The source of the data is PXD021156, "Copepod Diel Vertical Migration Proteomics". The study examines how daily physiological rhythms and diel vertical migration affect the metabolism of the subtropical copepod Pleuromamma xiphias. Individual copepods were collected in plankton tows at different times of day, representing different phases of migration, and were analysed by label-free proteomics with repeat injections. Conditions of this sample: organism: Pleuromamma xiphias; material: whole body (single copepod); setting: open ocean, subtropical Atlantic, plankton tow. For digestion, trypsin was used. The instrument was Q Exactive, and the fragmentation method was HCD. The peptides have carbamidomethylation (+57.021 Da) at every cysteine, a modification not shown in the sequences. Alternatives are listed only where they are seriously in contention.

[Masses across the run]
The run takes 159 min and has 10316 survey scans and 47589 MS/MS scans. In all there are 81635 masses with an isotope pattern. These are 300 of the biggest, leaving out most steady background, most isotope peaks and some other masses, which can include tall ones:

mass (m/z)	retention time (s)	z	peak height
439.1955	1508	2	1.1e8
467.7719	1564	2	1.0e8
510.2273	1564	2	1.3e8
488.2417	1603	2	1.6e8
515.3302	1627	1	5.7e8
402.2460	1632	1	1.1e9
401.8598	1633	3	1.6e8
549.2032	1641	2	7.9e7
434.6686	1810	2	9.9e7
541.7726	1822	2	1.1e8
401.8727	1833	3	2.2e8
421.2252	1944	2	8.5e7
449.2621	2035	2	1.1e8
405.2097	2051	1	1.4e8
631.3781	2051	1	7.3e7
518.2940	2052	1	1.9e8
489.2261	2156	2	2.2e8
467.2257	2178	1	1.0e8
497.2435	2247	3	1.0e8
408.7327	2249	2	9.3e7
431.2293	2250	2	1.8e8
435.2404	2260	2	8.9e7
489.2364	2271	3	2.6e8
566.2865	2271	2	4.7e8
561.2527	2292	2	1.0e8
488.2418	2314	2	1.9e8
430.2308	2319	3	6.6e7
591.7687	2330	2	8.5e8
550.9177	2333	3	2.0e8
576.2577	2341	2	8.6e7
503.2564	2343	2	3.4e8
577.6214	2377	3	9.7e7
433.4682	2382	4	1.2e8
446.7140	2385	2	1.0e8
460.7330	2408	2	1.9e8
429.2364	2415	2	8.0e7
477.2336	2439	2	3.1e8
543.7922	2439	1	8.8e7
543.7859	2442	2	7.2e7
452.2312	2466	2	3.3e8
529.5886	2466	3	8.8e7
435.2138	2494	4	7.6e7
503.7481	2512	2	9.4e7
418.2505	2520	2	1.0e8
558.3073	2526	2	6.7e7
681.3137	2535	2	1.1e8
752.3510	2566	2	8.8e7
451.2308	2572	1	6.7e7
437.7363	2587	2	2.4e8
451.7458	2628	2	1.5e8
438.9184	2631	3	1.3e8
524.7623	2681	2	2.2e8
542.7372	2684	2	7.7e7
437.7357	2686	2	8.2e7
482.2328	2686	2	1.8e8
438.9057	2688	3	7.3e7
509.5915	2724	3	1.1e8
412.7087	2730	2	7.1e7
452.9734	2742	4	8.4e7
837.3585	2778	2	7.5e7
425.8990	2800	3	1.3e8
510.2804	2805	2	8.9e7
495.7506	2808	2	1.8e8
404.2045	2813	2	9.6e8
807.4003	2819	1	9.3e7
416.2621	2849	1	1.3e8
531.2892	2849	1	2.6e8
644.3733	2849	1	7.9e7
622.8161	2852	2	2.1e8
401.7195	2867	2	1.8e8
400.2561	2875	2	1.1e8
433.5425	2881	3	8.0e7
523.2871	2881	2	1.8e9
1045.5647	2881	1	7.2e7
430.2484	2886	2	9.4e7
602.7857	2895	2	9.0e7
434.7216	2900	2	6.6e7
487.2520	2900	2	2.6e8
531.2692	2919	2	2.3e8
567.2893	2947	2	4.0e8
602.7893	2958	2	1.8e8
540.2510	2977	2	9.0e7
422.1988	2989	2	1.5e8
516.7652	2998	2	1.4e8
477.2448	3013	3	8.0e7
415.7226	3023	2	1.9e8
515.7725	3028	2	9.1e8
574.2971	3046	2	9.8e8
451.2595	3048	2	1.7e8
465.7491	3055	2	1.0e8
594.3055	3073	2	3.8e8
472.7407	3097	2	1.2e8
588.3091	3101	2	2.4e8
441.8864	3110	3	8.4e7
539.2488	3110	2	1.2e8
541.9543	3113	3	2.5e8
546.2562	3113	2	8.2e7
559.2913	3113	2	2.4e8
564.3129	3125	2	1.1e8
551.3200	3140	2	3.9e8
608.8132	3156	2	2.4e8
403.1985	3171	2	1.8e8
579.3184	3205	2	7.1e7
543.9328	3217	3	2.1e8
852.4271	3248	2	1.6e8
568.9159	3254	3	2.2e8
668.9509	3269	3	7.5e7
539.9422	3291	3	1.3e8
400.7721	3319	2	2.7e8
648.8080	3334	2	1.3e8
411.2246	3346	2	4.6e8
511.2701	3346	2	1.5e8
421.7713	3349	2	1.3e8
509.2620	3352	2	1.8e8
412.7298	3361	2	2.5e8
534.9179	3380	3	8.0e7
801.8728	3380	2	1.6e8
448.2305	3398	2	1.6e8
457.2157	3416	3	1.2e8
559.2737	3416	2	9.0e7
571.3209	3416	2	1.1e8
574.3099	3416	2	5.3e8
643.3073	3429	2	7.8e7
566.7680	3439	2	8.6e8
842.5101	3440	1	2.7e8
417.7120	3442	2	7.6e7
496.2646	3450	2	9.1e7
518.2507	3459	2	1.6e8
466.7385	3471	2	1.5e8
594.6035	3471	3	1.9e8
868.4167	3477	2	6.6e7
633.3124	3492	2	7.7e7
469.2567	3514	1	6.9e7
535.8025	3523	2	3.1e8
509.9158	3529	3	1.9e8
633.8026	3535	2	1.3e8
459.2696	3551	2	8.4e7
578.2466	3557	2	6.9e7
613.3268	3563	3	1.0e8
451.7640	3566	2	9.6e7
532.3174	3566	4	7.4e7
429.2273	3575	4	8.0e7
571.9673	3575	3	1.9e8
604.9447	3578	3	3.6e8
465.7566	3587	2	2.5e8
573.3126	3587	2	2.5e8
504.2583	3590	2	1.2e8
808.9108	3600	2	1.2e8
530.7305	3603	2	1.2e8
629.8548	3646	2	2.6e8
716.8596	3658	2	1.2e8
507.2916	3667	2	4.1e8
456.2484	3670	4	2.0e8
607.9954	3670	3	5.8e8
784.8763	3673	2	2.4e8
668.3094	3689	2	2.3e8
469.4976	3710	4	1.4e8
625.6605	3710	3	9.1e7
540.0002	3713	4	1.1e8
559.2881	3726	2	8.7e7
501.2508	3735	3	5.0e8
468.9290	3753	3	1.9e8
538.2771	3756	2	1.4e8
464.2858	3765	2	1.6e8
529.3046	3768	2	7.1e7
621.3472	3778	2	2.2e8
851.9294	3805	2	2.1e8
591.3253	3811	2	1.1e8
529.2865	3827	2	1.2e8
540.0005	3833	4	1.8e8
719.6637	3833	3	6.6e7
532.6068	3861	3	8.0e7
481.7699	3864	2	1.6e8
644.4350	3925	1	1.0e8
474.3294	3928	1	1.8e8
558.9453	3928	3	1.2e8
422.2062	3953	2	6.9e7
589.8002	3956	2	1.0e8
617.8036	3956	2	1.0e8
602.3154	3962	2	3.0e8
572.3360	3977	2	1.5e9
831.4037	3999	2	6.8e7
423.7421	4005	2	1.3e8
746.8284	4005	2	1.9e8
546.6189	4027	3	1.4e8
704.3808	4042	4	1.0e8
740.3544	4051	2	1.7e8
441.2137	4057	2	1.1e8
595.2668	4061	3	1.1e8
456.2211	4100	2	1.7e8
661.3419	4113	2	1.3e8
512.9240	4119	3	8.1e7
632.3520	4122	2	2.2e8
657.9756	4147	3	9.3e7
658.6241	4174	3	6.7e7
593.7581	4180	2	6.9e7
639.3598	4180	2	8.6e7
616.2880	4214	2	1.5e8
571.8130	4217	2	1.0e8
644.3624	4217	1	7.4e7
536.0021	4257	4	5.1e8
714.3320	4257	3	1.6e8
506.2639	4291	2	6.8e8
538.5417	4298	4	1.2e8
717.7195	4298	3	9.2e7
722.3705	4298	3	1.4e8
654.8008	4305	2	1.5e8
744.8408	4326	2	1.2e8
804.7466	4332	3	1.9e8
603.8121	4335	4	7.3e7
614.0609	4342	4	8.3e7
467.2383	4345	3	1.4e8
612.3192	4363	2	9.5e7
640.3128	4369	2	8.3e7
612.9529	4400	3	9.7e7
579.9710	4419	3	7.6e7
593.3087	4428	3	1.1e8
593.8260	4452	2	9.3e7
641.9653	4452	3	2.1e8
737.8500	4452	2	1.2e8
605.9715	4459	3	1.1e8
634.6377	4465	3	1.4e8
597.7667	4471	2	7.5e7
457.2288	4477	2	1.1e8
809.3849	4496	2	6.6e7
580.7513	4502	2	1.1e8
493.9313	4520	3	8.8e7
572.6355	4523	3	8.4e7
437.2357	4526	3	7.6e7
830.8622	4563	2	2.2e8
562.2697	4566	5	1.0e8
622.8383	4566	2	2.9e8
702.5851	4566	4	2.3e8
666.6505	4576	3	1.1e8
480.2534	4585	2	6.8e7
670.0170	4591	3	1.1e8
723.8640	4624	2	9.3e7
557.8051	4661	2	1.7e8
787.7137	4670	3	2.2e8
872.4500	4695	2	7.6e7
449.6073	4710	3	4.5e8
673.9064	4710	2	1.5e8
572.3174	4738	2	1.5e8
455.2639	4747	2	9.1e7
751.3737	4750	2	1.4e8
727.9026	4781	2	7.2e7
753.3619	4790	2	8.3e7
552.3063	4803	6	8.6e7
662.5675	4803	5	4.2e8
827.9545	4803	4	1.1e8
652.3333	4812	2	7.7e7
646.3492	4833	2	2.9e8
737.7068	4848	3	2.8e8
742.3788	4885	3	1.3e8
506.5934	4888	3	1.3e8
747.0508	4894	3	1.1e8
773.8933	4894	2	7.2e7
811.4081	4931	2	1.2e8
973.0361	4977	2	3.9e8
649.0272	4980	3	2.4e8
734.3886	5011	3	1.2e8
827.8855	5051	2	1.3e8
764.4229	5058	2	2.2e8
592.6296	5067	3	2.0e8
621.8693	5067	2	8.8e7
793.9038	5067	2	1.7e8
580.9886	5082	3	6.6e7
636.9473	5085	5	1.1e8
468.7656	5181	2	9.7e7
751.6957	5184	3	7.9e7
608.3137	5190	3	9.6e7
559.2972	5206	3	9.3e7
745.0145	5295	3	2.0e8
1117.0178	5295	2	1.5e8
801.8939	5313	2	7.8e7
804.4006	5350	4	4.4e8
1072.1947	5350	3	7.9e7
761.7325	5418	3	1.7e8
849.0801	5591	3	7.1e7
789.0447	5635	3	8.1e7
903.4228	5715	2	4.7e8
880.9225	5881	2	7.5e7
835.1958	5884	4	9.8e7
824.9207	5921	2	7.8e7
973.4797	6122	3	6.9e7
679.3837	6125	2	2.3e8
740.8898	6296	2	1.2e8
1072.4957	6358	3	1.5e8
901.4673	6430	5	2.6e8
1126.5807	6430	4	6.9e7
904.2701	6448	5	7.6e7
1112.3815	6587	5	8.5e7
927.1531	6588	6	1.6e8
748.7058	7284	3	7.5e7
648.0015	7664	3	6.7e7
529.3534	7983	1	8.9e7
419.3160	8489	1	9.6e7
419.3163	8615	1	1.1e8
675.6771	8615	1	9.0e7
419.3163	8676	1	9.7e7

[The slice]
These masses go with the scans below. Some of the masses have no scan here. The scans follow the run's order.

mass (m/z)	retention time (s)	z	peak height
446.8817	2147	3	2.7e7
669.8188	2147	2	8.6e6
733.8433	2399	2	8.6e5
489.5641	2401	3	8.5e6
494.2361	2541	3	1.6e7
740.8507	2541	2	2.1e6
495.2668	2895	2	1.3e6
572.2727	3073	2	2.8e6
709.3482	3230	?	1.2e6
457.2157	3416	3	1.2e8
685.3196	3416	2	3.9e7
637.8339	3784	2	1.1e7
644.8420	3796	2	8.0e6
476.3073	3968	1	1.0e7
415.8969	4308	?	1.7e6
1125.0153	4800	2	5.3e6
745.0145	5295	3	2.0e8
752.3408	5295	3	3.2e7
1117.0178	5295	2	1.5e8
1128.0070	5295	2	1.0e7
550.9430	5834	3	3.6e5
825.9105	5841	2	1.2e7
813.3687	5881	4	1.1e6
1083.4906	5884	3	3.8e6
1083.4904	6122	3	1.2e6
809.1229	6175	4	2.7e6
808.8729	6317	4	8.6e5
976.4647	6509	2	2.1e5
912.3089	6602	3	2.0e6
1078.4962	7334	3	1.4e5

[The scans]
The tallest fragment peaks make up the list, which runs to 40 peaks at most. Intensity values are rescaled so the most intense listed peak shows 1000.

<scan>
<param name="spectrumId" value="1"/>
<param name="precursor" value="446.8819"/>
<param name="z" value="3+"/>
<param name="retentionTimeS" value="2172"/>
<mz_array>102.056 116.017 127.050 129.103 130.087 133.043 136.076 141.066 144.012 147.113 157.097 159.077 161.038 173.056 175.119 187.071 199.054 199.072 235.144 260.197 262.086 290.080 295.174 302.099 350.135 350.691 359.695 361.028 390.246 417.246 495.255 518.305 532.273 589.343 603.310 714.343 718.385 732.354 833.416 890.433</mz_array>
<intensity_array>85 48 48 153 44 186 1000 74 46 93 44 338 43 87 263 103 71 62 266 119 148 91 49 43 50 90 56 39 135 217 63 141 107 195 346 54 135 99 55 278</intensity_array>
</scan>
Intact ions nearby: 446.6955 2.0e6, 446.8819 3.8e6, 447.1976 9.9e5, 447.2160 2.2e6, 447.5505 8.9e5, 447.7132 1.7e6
Likeliest peptide: DAYVGDEAQSKR
Probability correct: 99%
Matched peaks:
ion	m/z
immonium E	102.056
internal-VG-CO	129.103
immonium Y	136.076
internal-VG	157.097
a2	159.077
internal-GD	173.056
y1	175.119
b2	187.071
y5++	295.174
internal-GDE	302.099
b3	350.135
y6-H2O++	350.691
y6++	359.695
y3	390.246
y9++	495.255
y4	518.305
y5	589.343
y6	718.385
y7	833.416
y8	890.433

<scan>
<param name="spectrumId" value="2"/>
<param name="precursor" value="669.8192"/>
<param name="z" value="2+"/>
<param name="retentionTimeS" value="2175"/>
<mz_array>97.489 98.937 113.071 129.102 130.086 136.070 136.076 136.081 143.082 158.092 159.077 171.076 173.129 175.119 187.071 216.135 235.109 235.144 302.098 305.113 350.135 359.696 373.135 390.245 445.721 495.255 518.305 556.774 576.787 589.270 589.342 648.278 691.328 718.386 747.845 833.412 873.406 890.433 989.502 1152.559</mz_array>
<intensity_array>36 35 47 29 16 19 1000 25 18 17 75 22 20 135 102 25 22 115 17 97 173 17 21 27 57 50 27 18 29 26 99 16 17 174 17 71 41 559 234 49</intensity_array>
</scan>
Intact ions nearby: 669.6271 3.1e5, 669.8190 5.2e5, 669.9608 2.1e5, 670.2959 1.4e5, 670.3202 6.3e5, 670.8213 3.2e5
Same neutral mass as scan 1, at another charge and at about the same time. Shared peaks include that scan's y3, y4, y5, y6, y6++, y7, y8 and y9++.
Likeliest peptide: DAYVGDEAQSKR
Probability correct: 99%
Matched peaks:
ion	m/z
immonium Y	136.076
y1-NH3	158.092
a2	159.077
y1	175.119
b2	187.071
internal-SK	216.135
internal-AY	235.109
internal-GDE	302.098
b3	350.135
y6++	359.696
internal-GDEA	373.135
y3	390.245
y8++	445.721
y9++	495.255
y4	518.305
y10++	576.787
y5	589.342
y6	718.386
y7	833.412
y8-NH3	873.406
y8	890.433
y9	989.502
y10	1152.559

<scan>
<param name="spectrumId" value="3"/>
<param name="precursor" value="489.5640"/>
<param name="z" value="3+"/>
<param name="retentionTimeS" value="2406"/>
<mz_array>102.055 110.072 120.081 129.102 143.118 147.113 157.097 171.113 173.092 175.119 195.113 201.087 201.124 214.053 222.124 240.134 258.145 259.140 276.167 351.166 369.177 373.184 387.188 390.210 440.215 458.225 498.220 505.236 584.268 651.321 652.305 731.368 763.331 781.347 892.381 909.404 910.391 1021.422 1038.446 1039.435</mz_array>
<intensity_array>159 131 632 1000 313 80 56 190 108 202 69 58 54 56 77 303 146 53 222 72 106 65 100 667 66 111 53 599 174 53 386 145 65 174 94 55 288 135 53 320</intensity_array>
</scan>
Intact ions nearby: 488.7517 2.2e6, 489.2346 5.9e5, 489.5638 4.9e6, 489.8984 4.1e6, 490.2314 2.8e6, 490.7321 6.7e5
Likeliest peptide: IGEKEEEFDNTR
Probability correct: 99%
Matched peaks:
ion	m/z
immonium E	102.055
immonium F	120.081
a2	143.118
b2	171.113
y1	175.119
internal-EK-H2O	240.134
internal-EK	258.145
y2-NH3	259.140
y2	276.167
internal-EKE-H2O	369.177
y3-NH3	373.184
internal-EKE	387.188
y3	390.210
y4	505.236
y9++	584.268
y5	652.305
y6-H2O	763.331
y6	781.347
y7-H2O	892.381
y7	910.391
y8-H2O	1021.422
y8	1039.435

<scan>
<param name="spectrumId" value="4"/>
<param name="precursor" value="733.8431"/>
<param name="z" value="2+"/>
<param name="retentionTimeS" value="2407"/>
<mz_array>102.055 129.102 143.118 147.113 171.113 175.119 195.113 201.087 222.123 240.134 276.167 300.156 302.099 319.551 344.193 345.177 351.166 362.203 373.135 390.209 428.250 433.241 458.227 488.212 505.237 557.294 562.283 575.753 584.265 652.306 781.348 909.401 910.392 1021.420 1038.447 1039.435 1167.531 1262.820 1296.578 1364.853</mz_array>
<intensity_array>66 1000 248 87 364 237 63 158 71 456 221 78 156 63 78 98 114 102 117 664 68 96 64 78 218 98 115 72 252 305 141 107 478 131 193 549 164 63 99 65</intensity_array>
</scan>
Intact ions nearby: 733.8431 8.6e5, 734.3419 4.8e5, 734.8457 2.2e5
The same neutral mass as scan 3, in a different charge state and at about the same time. Shared peaks include that scan's y2, y3, y4, y5, y6, y7, y8 and y9++.
Likeliest peptide: IGEKEEEFDNTR
Probability correct: 99%
Matched peaks:
ion	m/z
immonium E	102.055
a2	143.118
b2	171.113
y1	175.119
y2	276.167
b3	300.156
y3	390.209
b4	428.250
y4-NH3	488.212
y4	505.237
b5	557.294
y9-NH3++	575.753
y9++	584.265
y5	652.306
y6	781.348
y7	910.392
y8-H2O	1021.420
y8	1039.435
y9	1167.531
y10	1296.578

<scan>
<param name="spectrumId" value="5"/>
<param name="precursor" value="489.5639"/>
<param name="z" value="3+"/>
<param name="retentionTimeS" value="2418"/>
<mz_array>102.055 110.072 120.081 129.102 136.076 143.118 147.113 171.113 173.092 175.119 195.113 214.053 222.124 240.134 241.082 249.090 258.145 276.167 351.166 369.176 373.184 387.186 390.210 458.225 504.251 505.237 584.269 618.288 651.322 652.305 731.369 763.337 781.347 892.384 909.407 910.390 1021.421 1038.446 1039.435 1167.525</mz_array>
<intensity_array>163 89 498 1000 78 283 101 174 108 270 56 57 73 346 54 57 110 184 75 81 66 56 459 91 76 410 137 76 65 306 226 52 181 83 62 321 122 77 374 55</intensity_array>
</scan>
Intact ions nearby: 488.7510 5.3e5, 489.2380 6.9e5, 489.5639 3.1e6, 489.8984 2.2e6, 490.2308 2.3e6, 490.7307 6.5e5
Same precursor as scan 3 and at about the same time. Recurring here: scan 3's y2, y3, y4, y5, y6, y7, y8 and y9++.
Likeliest peptide: IGEKEEEFDNTR
Probability correct: 99%
Matched peaks:
ion	m/z
immonium E	102.055
immonium F	120.081
a2	143.118
b2	171.113
y1	175.119
internal-EK-H2O	240.134
internal-EK	258.145
y2	276.167
internal-EKE-H2O	369.176
y3-NH3	373.184
internal-EKE	387.186
y3	390.210
y4	505.237
y9++	584.269
y5	652.305
y6-H2O	763.337
y6	781.347
y7-H2O	892.384
y7	910.390
y8-H2O	1021.421
y8	1039.435
y9	1167.525

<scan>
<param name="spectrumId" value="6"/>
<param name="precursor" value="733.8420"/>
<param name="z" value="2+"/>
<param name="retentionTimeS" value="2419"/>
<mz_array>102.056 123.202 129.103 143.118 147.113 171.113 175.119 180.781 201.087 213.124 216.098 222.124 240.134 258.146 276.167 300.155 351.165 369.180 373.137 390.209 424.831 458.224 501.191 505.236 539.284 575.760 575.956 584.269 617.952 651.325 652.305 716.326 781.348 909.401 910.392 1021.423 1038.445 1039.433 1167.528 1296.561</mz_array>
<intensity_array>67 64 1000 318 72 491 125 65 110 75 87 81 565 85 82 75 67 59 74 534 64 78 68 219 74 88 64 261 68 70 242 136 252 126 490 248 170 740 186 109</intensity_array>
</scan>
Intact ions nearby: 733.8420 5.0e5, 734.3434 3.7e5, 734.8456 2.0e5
Same neutral mass as scan 5, in a different charge state and at about the same time. Shared peaks include scan 5's y3, y4, y5, y6, y7, y8, y9 and y9++.
Likeliest peptide: IGEKEEEFDNTR
Probability correct: 99%
Matched peaks:
ion	m/z
immonium E	102.056
a2	143.118
b2	171.113
y1	175.119
internal-NT	216.098
internal-EK-H2O	240.134
internal-EK	258.146
y2	276.167
b3	300.155
y3	390.209
y4	505.236
b5-H2O	539.284
y9-NH3++	575.760
y9++	584.269
y5	652.305
y6	781.348
y7	910.392
y8-H2O	1021.423
y8	1039.433
y9	1167.528
y10	1296.561

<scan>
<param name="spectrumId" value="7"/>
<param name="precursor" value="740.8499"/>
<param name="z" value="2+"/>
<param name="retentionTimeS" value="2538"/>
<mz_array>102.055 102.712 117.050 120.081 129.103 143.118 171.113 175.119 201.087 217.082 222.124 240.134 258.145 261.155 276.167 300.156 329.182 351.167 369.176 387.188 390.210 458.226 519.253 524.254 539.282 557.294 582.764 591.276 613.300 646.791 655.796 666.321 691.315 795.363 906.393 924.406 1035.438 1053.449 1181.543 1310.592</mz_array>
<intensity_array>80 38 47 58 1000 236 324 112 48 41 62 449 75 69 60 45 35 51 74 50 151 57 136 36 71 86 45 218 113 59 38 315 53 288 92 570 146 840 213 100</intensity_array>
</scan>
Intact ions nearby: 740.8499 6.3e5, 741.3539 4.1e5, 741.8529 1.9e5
Likeliest peptide: no reliable match

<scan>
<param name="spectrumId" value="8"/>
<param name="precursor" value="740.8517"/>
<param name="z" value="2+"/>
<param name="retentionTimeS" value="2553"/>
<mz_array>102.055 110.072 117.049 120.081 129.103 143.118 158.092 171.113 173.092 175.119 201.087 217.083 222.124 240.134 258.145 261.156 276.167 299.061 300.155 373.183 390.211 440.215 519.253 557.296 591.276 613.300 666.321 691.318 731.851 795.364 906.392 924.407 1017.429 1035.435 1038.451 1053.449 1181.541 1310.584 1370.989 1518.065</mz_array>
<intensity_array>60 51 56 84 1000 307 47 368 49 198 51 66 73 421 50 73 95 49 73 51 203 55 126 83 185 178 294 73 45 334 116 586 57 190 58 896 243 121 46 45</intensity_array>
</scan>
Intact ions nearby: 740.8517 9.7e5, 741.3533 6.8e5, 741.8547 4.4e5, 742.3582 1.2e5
Likeliest peptide: not identified

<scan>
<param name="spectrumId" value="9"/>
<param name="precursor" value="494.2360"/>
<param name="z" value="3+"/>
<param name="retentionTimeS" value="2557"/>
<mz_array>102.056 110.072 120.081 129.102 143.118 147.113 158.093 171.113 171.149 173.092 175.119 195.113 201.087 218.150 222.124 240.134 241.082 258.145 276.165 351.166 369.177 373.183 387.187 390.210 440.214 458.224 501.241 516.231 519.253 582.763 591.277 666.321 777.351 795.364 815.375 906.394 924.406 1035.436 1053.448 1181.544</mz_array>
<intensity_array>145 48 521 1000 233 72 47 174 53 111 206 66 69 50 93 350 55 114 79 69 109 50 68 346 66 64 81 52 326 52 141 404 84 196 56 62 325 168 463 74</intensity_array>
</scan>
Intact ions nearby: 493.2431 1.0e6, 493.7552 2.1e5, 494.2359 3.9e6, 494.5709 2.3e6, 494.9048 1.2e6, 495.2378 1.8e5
Likeliest peptide: no peptide assigned

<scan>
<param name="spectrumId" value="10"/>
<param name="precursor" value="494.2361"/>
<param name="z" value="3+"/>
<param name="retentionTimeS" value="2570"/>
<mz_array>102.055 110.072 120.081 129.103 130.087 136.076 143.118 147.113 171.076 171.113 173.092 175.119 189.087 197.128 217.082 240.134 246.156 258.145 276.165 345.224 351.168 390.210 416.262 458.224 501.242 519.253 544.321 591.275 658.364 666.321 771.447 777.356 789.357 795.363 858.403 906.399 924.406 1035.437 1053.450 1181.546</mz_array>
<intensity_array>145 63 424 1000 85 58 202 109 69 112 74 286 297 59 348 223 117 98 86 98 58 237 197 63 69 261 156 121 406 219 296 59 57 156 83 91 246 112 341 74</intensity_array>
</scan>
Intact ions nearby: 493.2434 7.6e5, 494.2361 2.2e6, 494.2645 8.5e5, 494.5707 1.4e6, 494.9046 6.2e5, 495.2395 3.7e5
Likeliest peptide: unassigned

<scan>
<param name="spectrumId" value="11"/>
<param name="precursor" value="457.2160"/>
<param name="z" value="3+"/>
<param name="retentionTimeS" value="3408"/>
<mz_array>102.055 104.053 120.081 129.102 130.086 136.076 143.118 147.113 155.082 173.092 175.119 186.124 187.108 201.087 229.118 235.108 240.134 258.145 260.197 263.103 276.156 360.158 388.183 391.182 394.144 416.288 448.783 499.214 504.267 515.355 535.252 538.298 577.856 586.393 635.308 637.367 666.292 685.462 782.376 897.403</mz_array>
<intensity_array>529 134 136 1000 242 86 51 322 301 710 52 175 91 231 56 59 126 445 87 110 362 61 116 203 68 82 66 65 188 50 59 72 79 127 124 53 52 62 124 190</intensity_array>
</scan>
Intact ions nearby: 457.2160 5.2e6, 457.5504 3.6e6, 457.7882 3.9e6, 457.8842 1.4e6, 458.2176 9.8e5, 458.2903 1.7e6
Likeliest peptide: AESGKDFMLDEK
Probability correct: 99%
Matched peaks:
ion	m/z
immonium E	102.055
immonium M	104.053
immonium F	120.081
y1-H2O	129.102
y1-NH3	130.086
y1	147.113
a2	173.092
internal-GK	186.124
b2	201.087
internal-LD	229.118
internal-DF-CO	235.108
y2-H2O	258.145
internal-DF	263.103
y2	276.156
internal-MLD	360.158
internal-SGKD	388.183
y3	391.182
internal-DFM	394.144
y4	504.267
y5	635.308
y6	782.376
y7	897.403

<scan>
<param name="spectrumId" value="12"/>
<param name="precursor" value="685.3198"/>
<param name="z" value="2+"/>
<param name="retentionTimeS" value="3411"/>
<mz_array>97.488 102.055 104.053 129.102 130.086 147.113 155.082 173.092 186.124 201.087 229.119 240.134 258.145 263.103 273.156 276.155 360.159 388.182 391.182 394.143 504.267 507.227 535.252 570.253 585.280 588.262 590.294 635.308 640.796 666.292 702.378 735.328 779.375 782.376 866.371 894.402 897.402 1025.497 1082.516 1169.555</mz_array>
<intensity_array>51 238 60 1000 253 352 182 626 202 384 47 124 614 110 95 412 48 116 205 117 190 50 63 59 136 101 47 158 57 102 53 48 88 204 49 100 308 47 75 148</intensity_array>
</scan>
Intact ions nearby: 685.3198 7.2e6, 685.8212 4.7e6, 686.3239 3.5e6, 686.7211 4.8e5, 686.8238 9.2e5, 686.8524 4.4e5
The same neutral mass as scan 11, at another charge and at about the same time. Shared peaks include scan 11's b2, y1, y2, y3, y4, y5, y6 and y7.
Likeliest peptide: AESGKDFMLDEK
Probability correct: 99%
Matched peaks:
ion	m/z
immonium E	102.055
immonium M	104.053
y1-H2O	129.102
y1-NH3	130.086
y1	147.113
a2	173.092
internal-GK	186.124
b2	201.087
internal-LD	229.119
y2-H2O	258.145
internal-DF	263.103
internal-SGK	273.156
y2	276.155
internal-MLD	360.159
internal-SGKD	388.182
y3	391.182
internal-DFM	394.143
y4	504.267
internal-DFML	507.227
b6-H2O	570.253
y10++	585.280
b6	588.262
y5	635.308
y11-H2O++	640.796
b7	735.328
y6	782.376
b8	866.371
y7	897.402
y8	1025.497
y9	1082.516
y10	1169.555

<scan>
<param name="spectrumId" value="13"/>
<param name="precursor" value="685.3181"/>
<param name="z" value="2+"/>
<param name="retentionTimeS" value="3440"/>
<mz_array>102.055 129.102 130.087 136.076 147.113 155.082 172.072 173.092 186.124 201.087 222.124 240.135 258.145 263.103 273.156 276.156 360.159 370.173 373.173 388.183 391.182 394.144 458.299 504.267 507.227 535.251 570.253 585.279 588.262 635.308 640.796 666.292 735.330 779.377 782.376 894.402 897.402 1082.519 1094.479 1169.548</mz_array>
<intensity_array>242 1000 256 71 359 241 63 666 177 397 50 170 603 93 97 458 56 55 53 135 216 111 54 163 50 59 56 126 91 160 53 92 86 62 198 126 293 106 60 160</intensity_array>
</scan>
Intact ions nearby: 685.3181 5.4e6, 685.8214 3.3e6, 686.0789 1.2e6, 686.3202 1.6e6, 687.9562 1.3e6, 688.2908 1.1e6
The same precursor as scan 12 and at about the same time. Shared peaks include that scan's y3, y4, y5, y6, y7, y9, y10 and y10++.
Likeliest peptide: AESGKDFMLDEK
Probability correct: 99%
Matched peaks:
ion	m/z
immonium E	102.055
y1-H2O	129.102
y1-NH3	130.087
y1	147.113
a2	173.092
internal-GK	186.124
b2	201.087
y2-H2O	258.145
internal-DF	263.103
internal-SGK	273.156
y2	276.156
internal-MLD	360.159
y3-H2O	373.173
internal-SGKD	388.183
y3	391.182
internal-DFM	394.144
y4	504.267
internal-DFML	507.227
b6-H2O	570.253
y10++	585.279
b6	588.262
y5	635.308
y11-H2O++	640.796
b7	735.330
y6	782.376
y7	897.402
y9	1082.519
b10	1094.479
y10	1169.548

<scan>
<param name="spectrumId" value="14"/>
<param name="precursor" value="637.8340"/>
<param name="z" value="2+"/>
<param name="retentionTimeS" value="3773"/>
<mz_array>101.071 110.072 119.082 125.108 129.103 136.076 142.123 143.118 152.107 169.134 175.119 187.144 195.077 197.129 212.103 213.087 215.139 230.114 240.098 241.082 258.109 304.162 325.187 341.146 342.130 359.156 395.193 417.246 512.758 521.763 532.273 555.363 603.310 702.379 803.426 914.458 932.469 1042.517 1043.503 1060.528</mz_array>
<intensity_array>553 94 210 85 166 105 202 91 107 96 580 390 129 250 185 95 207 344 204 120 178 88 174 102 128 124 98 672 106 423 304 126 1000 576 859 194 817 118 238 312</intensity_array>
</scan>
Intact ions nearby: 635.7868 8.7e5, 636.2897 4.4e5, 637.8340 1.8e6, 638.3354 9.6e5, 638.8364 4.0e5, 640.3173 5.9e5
Likeliest peptide: LTQEAISDLER
Probability correct: 99%
Matched peaks:
ion	m/z
immonium Q	101.071
y1	175.119
a2	187.144
b2-H2O	197.129
internal-TQ-H2O	212.103
b2	215.139
internal-TQ	230.114
internal-QE-H2O	240.098
internal-QE	258.109
y2	304.162
b3-H2O	325.187
internal-TQE-H2O	341.146
internal-TQE	359.156
y3	417.246
y9-H2O++	521.763
y4	532.273
y7	803.426
y8-H2O	914.458
y8	932.469
y9-H2O	1042.517
y9-NH3	1043.503
y9	1060.528

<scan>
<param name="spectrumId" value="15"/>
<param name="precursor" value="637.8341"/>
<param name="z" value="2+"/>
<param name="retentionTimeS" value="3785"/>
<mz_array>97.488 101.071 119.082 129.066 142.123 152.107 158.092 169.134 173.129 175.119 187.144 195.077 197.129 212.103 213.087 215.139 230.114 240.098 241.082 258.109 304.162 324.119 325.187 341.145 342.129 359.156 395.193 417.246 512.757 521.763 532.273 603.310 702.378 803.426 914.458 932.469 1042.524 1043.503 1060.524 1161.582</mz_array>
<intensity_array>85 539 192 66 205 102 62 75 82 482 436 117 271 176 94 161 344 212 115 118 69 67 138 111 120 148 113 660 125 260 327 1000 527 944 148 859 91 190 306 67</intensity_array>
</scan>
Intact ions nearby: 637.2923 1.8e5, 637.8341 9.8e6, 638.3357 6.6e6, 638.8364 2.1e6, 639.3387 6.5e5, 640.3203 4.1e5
The same precursor as scan 14 and at about the same time. The peaks in common include scan 14's b2, y1, y2, y3, y4, y7, y8 and y9.
Likeliest peptide: LTQEAISDLER
Probability correct: 99%
Matched peaks:
ion	m/z
immonium Q	101.071
y1-NH3	158.092
y1	175.119
a2	187.144
b2-H2O	197.129
internal-TQ-H2O	212.103
b2	215.139
internal-TQ	230.114
internal-QE-H2O	240.098
internal-QE	258.109
y2	304.162
b3-H2O	325.187
internal-TQE-H2O	341.145
internal-TQE	359.156
y3	417.246
y9-H2O++	521.763
y4	532.273
y7	803.426
y8-H2O	914.458
y8	932.469
y9-H2O	1042.524
y9-NH3	1043.503
y9	1060.524
y10	1161.582

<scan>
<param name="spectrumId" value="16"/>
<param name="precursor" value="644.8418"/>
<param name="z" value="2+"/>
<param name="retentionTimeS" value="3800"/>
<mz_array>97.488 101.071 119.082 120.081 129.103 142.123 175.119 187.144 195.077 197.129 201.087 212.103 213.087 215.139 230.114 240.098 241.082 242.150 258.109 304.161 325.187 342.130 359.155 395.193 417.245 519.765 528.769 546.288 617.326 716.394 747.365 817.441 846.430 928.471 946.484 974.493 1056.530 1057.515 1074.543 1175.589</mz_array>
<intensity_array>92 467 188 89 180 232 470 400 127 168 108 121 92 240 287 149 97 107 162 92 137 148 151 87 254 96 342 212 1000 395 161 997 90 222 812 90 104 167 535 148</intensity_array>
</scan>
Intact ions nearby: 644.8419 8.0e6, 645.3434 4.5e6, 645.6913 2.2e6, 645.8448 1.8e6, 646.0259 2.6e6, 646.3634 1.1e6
Likeliest peptide: none found

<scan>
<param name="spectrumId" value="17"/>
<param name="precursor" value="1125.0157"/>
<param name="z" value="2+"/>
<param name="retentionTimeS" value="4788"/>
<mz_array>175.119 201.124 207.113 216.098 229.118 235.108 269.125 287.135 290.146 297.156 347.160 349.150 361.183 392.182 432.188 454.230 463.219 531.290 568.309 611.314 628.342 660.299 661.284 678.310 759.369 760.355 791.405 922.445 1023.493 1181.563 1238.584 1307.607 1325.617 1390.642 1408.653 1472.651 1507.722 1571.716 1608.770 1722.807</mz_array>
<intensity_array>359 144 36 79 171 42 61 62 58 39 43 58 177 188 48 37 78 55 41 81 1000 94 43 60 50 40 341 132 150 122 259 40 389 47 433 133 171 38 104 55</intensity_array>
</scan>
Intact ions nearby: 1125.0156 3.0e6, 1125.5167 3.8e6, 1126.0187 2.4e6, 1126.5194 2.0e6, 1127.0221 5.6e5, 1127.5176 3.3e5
Likeliest peptide: DLYANTVM(ox)SGGTTMYPGIADR
Probability correct: 99%
Matched peaks:
ion	m/z
y1	175.119
a2	201.124
internal-YA-CO	207.113
internal-NT	216.098
b2	229.118
internal-YA	235.108
internal-ANT-H2O	269.125
internal-ANT	287.135
y2	290.146
internal-YAN	349.150
y3	361.183
b3	392.182
internal-PGIAD	454.230
b4	463.219
y5	531.290
y6-NH3	611.314
y6	628.342
b6-H2O	660.299
b6-NH3	661.284
b6	678.310
b7-H2O	759.369
b7-NH3	760.355
y7	791.405
y8	922.445
y9	1023.493
y11	1181.563
y12	1238.584
y13-H2O	1307.607
y13	1325.617
y14-CH4SO	1408.653
y14	1472.651
y15-CH4SO	1507.722
y15	1571.716
y16-CH4SO	1608.770
y17-CH4SO	1722.807

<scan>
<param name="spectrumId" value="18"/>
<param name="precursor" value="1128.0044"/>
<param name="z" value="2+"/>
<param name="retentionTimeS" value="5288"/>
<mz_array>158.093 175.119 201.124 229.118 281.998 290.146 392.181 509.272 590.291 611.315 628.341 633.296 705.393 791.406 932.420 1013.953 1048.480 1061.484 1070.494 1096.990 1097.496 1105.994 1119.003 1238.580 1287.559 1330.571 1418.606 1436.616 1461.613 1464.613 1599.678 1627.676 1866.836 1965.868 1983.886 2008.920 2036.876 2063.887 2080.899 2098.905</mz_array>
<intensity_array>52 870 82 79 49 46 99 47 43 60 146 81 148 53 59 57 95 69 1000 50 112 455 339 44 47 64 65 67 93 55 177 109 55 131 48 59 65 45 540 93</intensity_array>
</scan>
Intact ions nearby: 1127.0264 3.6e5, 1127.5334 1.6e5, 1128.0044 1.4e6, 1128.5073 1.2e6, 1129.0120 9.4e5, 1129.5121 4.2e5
Likeliest peptide: none found

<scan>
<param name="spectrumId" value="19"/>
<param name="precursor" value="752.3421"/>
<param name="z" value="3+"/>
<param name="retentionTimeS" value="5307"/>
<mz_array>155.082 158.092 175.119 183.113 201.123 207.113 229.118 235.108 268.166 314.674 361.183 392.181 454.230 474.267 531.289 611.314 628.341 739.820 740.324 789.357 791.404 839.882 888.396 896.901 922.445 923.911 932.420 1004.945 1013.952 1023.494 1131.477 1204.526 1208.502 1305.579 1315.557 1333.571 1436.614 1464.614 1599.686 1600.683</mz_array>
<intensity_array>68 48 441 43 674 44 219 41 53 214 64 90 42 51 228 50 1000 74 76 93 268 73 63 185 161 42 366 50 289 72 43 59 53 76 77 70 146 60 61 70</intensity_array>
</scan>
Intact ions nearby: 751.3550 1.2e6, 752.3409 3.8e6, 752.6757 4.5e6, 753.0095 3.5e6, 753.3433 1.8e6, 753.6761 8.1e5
Likeliest peptide: unidentified

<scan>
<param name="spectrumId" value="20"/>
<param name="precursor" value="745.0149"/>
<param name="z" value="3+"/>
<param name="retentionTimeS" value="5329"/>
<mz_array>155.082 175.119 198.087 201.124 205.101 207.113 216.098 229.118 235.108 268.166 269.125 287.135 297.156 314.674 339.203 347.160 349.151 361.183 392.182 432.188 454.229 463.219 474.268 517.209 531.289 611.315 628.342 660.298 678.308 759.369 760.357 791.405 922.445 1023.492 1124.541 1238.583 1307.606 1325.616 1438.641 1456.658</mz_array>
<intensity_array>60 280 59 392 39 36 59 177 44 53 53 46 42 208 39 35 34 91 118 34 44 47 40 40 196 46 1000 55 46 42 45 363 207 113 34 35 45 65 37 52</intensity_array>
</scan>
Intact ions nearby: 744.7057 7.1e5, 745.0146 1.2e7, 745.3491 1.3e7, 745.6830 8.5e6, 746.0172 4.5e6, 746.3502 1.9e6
Against scan 17, the neutral mass is about 15.99 Da lighter. The peaks in common include that scan's y3, y5, y6, y7, y8, y9, y12 and y13. Moved by the same mass: that scan's y14 to 1456.658.
Likeliest peptide: DLYANTVMSGGTTMYPGIADR
Probability correct: 99%
Matched peaks:
ion	m/z
internal-PG	155.082
y1	175.119
internal-NT-H2O	198.087
a2	201.124
internal-YA-CO	207.113
internal-NT	216.098
b2	229.118
internal-YA	235.108
internal-PGI	268.166
internal-ANT-H2O	269.125
internal-ANT	287.135
y6++	314.674
internal-PGIA	339.203
internal-YAN	349.151
y3	361.183
b3	392.182
internal-PGIAD	454.229
b4	463.219
y4	474.268
y5	531.289
y6-NH3	611.315
y6	628.342
b6-H2O	660.298
b6	678.308
b7-H2O	759.369
b7-NH3	760.357
y7	791.405
y8	922.445
y9	1023.492
y10	1124.541
y12	1238.583
y13-H2O	1307.606
y13	1325.616
y14-H2O	1438.641
y14	1456.658

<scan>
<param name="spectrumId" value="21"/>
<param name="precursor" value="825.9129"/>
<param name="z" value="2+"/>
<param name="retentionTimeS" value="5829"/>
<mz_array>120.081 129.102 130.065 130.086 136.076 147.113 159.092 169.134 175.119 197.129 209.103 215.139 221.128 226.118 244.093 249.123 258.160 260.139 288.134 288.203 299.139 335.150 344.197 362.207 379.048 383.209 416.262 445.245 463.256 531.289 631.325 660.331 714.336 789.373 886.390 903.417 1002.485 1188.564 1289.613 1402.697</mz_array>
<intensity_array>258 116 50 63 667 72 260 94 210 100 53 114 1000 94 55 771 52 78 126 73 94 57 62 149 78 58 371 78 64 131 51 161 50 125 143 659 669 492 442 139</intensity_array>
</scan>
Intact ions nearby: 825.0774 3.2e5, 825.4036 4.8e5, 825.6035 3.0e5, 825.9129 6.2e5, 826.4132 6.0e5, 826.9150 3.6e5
Likeliest peptide: TFLTWVNEEDQLR
Probability correct: 99%
Matched peaks:
ion	m/z
immonium F	120.081
immonium W	159.092
y1	175.119
internal-LT-H2O	197.129
internal-LT	215.139
a2	221.128
internal-NE	244.093
b2	249.123
internal-TW-CO	260.139
internal-TW	288.134
y2	288.203
b3-H2O	344.197
b3	362.207
y3	416.262
b4-H2O	445.245
b4	463.256
y4	531.289
b5-H2O	631.325
y5	660.331
y6	789.373
y7-NH3	886.390
y7	903.417
y8	1002.485
y9	1188.564
y10	1289.613
y11	1402.697

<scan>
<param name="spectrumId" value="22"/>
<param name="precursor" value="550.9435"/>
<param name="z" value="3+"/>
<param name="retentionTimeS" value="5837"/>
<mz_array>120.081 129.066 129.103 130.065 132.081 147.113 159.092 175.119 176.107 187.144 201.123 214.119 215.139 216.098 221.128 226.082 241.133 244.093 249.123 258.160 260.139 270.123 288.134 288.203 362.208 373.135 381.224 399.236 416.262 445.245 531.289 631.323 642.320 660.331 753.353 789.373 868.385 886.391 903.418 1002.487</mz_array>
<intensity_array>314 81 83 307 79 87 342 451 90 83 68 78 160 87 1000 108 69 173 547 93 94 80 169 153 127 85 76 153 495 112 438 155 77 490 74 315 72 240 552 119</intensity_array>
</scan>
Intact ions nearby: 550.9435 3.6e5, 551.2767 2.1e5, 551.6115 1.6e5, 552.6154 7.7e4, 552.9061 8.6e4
The same neutral mass as scan 21, at another charge and at about the same time. The peaks in common include that scan's y1, y2, y3, y4, y5, y6, y7 and y8.
Likeliest peptide: TFLTWVNEEDQLR
Probability correct: 99%
Matched peaks:
ion	m/z
immonium F	120.081
immonium W	159.092
y1	175.119
internal-LT-CO	187.144
internal-VN	214.119
internal-LT	215.139
internal-NE-CO	216.098
a2	221.128
internal-NE-H2O	226.082
internal-NE	244.093
b2	249.123
internal-TW-CO	260.139
internal-TW-H2O	270.123
internal-TW	288.134
y2	288.203
b3	362.208
internal-NEE	373.135
y3-NH3	399.236
y3	416.262
b4-H2O	445.245
y4	531.289
b5-H2O	631.323
y5-H2O	642.320
y5	660.331
y6	789.373
y7-NH3	886.391
y7	903.418
y8	1002.487

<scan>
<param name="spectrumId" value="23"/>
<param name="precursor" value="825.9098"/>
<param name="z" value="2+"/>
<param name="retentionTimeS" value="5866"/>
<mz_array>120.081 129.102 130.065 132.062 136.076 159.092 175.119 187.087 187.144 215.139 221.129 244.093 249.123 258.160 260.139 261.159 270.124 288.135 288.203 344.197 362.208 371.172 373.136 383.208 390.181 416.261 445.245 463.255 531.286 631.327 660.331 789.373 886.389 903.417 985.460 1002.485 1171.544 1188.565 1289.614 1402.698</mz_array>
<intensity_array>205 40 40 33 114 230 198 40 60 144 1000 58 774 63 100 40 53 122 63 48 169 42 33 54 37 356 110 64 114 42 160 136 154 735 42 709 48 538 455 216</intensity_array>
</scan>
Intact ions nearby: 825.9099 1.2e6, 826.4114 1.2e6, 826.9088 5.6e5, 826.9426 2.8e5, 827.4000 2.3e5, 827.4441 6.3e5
The same neutral mass as scan 22, at another charge and at about the same time. The peaks in common include that scan's y1, y2, y3, y4, y5, y6, y7 and y8.
Likeliest peptide: TFLTWVNEEDQLR
Probability correct: 99%
Matched peaks:
ion	m/z
immonium F	120.081
immonium W	159.092
y1	175.119
internal-LT-CO	187.144
internal-LT	215.139
a2	221.129
internal-NE	244.093
b2	249.123
internal-TW-CO	260.139
internal-FL	261.159
internal-TW-H2O	270.124
internal-TW	288.135
y2	288.203
b3-H2O	344.197
b3	362.208
internal-NEE	373.136
y3	416.261
b4-H2O	445.245
b4	463.255
y4	531.286
b5-H2O	631.327
y5	660.331
y6	789.373
y7-NH3	886.389
y7	903.417
y8-NH3	985.460
y8	1002.485
y9-NH3	1171.544
y9	1188.565
y10	1289.614
y11	1402.698

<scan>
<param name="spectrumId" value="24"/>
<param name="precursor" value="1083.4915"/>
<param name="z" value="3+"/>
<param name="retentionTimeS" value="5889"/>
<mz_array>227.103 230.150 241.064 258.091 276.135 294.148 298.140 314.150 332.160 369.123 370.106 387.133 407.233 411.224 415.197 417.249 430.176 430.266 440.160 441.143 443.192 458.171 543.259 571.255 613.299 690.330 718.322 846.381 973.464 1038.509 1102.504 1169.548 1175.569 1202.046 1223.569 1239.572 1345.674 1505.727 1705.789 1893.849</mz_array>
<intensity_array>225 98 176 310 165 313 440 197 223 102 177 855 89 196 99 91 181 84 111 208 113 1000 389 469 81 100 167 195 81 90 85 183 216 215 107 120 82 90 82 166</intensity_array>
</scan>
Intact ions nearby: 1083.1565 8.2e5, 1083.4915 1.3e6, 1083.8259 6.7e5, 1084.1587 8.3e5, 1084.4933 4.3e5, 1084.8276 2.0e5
Likeliest peptide: CPEALFQPSFLGMEACGIHETTYNSIM(ox)K via the M+1 peak
Probability correct: 90%
Matched peaks:
ion	m/z
internal-PE	227.103
y2-CH4SO	230.150
b2	258.091
internal-FQ	276.135
y2	294.148
internal-PEA	298.140
internal-PSF-H2O	314.150
internal-PSF	332.160
b3-H2O	369.123
b3	387.133
y3	407.233
internal-PEAL	411.224
a4	430.176
y4-CH4SO	430.266
b4-H2O	440.160
b4	458.171
a5	543.259
b5	571.255
a6	690.330
b6	718.322
b7	846.381
y8	973.464
y9-CH4SO	1038.509
y9	1102.504
y10-CH4SO	1175.569
y10	1239.572
y12-CH4SO	1345.674
y15-CH4SO	1705.789
y17-CH4SO	1893.849

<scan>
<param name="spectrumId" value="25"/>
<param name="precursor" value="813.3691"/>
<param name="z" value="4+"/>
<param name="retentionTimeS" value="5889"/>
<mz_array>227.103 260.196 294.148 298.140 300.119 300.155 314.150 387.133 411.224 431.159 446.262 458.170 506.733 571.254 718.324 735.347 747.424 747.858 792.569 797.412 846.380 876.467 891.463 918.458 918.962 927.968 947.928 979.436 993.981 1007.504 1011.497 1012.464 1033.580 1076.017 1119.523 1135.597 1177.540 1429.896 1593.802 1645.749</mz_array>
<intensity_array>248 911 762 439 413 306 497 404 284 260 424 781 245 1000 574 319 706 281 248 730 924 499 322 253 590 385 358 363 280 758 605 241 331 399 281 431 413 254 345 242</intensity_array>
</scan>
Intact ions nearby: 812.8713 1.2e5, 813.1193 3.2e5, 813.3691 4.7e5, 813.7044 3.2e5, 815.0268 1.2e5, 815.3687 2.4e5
Likeliest peptide: CPEALFQPSFLGMECSGLHETVYTSIM(ox)K via the M+2 peak
Probability correct: 70%
Alternatives: CPEALFQPSFLGM(ox)ECSGLHETVYTSIMK via the M+2 peak (15%)
These differ only in where the modification sits.
Matched peaks under the best match:
ion	m/z
y2	294.148
internal-PEA	298.140
b3	387.133
internal-PEAL	411.224
b4	458.170
b5	571.254
b6	718.324
b7	846.380
b9-H2O	1012.464
b10	1177.540

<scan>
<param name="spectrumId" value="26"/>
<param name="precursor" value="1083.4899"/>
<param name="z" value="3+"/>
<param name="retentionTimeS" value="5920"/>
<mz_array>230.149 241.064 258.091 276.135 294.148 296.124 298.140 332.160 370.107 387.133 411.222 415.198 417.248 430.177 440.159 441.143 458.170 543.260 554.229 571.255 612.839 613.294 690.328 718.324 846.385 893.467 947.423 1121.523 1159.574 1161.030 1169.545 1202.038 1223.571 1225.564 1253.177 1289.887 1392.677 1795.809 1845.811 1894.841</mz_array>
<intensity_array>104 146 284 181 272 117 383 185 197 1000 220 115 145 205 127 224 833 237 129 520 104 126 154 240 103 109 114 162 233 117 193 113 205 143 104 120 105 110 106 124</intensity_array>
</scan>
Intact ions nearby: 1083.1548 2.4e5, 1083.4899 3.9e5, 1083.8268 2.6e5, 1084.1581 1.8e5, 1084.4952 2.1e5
Likeliest peptide: none found

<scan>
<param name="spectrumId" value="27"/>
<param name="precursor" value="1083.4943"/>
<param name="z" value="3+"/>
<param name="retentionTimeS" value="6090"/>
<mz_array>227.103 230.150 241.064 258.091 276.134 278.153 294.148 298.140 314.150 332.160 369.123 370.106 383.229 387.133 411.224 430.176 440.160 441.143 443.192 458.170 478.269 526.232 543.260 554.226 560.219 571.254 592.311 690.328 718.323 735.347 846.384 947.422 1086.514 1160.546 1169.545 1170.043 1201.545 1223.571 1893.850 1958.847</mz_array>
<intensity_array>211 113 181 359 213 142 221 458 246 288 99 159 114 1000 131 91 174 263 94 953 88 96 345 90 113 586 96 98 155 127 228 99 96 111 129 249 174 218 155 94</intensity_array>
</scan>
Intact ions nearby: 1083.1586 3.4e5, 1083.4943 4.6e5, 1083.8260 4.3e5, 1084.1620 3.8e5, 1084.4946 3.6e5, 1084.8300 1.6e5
Likeliest peptide: CPEALFQPSFLGMESCGIHETTYNSIMK via the M+1 peak
Probability correct: 65%
Alternatives: CPEALFQPSFLGM(ox)EACGIHETTYNSIMK via the M+1 peak (25%)
More than one sequence is compatible with the scan.
Matched peaks under the best match:
ion	m/z
internal-PE	227.103
b2	258.091
internal-FQ	276.134
y2	278.153
internal-PEA	298.140
internal-PSF-H2O	314.150
internal-PSF	332.160
b3-H2O	369.123
b3	387.133
internal-PEAL	411.224
a4	430.176
b4-H2O	440.160
b4	458.170
y4	478.269
a5	543.260
b5	571.254
y5	592.311
a6	690.328
b6	718.323
b7	846.384
y9	1086.514
y21++	1201.545
y10	1223.571

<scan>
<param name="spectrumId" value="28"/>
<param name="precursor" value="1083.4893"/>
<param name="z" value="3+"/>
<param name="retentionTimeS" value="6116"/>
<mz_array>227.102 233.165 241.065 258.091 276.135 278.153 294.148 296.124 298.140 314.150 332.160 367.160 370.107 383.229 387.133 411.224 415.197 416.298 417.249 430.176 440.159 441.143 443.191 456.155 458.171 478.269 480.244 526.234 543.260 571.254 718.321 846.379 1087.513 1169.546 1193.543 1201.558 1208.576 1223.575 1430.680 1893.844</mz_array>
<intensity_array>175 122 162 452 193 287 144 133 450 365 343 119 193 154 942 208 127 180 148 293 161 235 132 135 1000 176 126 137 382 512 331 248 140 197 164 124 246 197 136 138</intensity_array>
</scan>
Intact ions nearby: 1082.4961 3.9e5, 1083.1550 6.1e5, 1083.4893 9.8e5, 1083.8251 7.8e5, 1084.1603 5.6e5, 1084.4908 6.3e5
Likeliest peptide: CPEALFQPSFLGMESCGIHETTYNSIMK via the M+1 peak
Probability correct: 65%
Alternatives: CPEALFQPSFLGM(ox)EACGIHETTYNSIMK via the M+1 peak (25%)
More than one sequence is compatible with the scan.
Matched peaks under the best match:
ion	m/z
internal-PE	227.102
b2	258.091
internal-FQ	276.135
y2	278.153
internal-PEA	298.140
internal-PSF-H2O	314.150
internal-PSF	332.160
b3	387.133
internal-PEAL	411.224
a4	430.176
b4-H2O	440.159
b4	458.171
y4	478.269
a5	543.260
b5	571.254
b6	718.321
b7	846.379
y10	1223.575

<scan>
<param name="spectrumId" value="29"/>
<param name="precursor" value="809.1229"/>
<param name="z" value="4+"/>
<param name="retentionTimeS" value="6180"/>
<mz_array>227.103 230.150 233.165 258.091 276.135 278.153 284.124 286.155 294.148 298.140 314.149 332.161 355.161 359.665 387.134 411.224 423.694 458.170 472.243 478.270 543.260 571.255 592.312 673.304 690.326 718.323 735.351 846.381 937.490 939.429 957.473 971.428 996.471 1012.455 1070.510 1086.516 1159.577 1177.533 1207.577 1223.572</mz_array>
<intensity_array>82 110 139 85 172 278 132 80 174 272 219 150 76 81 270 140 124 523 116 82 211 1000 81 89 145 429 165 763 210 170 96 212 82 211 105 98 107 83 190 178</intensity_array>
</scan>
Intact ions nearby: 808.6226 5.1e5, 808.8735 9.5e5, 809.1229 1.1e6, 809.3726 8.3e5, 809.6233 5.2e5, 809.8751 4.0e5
Likeliest peptide: CPEALFQPSFLGMECSGLHETVYTSIMK via the M+1 peak
Probability correct: 90%
Matched peaks:
ion	m/z
internal-PE	227.103
b2	258.091
internal-FQ	276.135
y2	278.153
internal-PEA	298.140
internal-PSF-H2O	314.149
internal-PSF	332.161
b3	387.134
internal-PEAL	411.224
b4	458.170
y4	478.270
a5	543.260
b5	571.255
a6	690.326
b6	718.323
b7	846.381
b9-H2O	1012.455
b10	1177.533

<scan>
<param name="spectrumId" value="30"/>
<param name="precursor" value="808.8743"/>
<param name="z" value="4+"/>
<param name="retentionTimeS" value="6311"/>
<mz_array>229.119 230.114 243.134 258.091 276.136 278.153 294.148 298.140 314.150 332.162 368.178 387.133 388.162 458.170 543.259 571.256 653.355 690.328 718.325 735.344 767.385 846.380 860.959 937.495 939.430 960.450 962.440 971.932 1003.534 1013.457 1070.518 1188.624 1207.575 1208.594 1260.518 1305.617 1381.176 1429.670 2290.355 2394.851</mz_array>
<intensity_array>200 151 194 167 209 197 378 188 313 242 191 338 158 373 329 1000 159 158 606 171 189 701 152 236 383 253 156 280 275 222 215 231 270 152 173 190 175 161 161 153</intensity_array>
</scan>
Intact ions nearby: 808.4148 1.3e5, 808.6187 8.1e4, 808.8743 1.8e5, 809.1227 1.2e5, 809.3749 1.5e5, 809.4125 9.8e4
Likeliest peptide: unassigned

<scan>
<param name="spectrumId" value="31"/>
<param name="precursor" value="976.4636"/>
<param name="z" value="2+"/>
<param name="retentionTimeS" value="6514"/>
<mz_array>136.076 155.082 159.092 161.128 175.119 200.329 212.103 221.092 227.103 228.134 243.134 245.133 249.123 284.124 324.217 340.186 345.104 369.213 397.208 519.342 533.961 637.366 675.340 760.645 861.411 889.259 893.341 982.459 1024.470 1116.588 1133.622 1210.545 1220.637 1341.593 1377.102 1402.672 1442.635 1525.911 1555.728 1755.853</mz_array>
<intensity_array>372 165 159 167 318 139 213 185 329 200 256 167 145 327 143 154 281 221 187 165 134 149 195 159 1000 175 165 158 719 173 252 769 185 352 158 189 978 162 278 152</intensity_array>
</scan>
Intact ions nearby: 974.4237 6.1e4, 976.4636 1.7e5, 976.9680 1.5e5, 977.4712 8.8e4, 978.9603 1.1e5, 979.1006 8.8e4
Likeliest peptide: unknown

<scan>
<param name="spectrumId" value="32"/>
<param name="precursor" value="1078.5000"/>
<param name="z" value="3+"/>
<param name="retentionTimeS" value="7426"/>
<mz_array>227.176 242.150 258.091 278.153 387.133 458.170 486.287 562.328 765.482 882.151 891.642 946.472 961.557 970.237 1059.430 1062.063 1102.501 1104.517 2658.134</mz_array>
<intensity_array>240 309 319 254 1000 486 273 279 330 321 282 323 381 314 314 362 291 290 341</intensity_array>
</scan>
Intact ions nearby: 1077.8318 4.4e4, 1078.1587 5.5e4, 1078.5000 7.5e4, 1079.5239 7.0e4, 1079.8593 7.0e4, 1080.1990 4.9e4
Likeliest peptide: CPEALFQPSFLGMECSGLHETVYTSIMK via the M+1 peak
Probability correct: 60%
Matched peaks:
ion	m/z
b2	258.091
y2	278.153
b3	387.133
b4	458.170

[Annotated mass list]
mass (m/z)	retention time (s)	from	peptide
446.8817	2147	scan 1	DAYVGDEAQSKR
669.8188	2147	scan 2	DAYVGDEAQSKR
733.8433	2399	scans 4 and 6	IGEKEEEFDNTR
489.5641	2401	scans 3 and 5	IGEKEEEFDNTR
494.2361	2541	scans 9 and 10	no label
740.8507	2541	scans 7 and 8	no label
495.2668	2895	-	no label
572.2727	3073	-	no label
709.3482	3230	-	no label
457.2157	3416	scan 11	AESGKDFMLDEK
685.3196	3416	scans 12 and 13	AESGKDFMLDEK
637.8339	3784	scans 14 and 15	LTQEAISDLER
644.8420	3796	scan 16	no label
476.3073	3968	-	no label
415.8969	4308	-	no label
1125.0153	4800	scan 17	DLYANTVM(ox)SGGTTMYPGIADR
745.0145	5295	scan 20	DLYANTVMSGGTTMYPGIADR
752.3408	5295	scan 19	no label
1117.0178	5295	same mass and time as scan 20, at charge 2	DLYANTVMSGGTTMYPGIADR
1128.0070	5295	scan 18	no label
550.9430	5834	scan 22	TFLTWVNEEDQLR
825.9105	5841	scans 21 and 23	TFLTWVNEEDQLR
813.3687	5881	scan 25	CPEALFQPSFLGMECSGLHETVYTSIM(ox)K via the M+2 peak (site uncertain)
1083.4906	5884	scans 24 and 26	CPEALFQPSFLGMEACGIHETTYNSIM(ox)K via the M+1 peak
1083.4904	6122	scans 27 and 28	CPEALFQPSFLGMESCGIHETTYNSIMK via the M+1 peak (uncertain)
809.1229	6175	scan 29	CPEALFQPSFLGMECSGLHETVYTSIMK via the M+1 peak
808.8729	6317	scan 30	no label
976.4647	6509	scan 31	no label
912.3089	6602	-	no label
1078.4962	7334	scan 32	CPEALFQPSFLGMECSGLHETVYTSIMK via the M+1 peak (uncertain)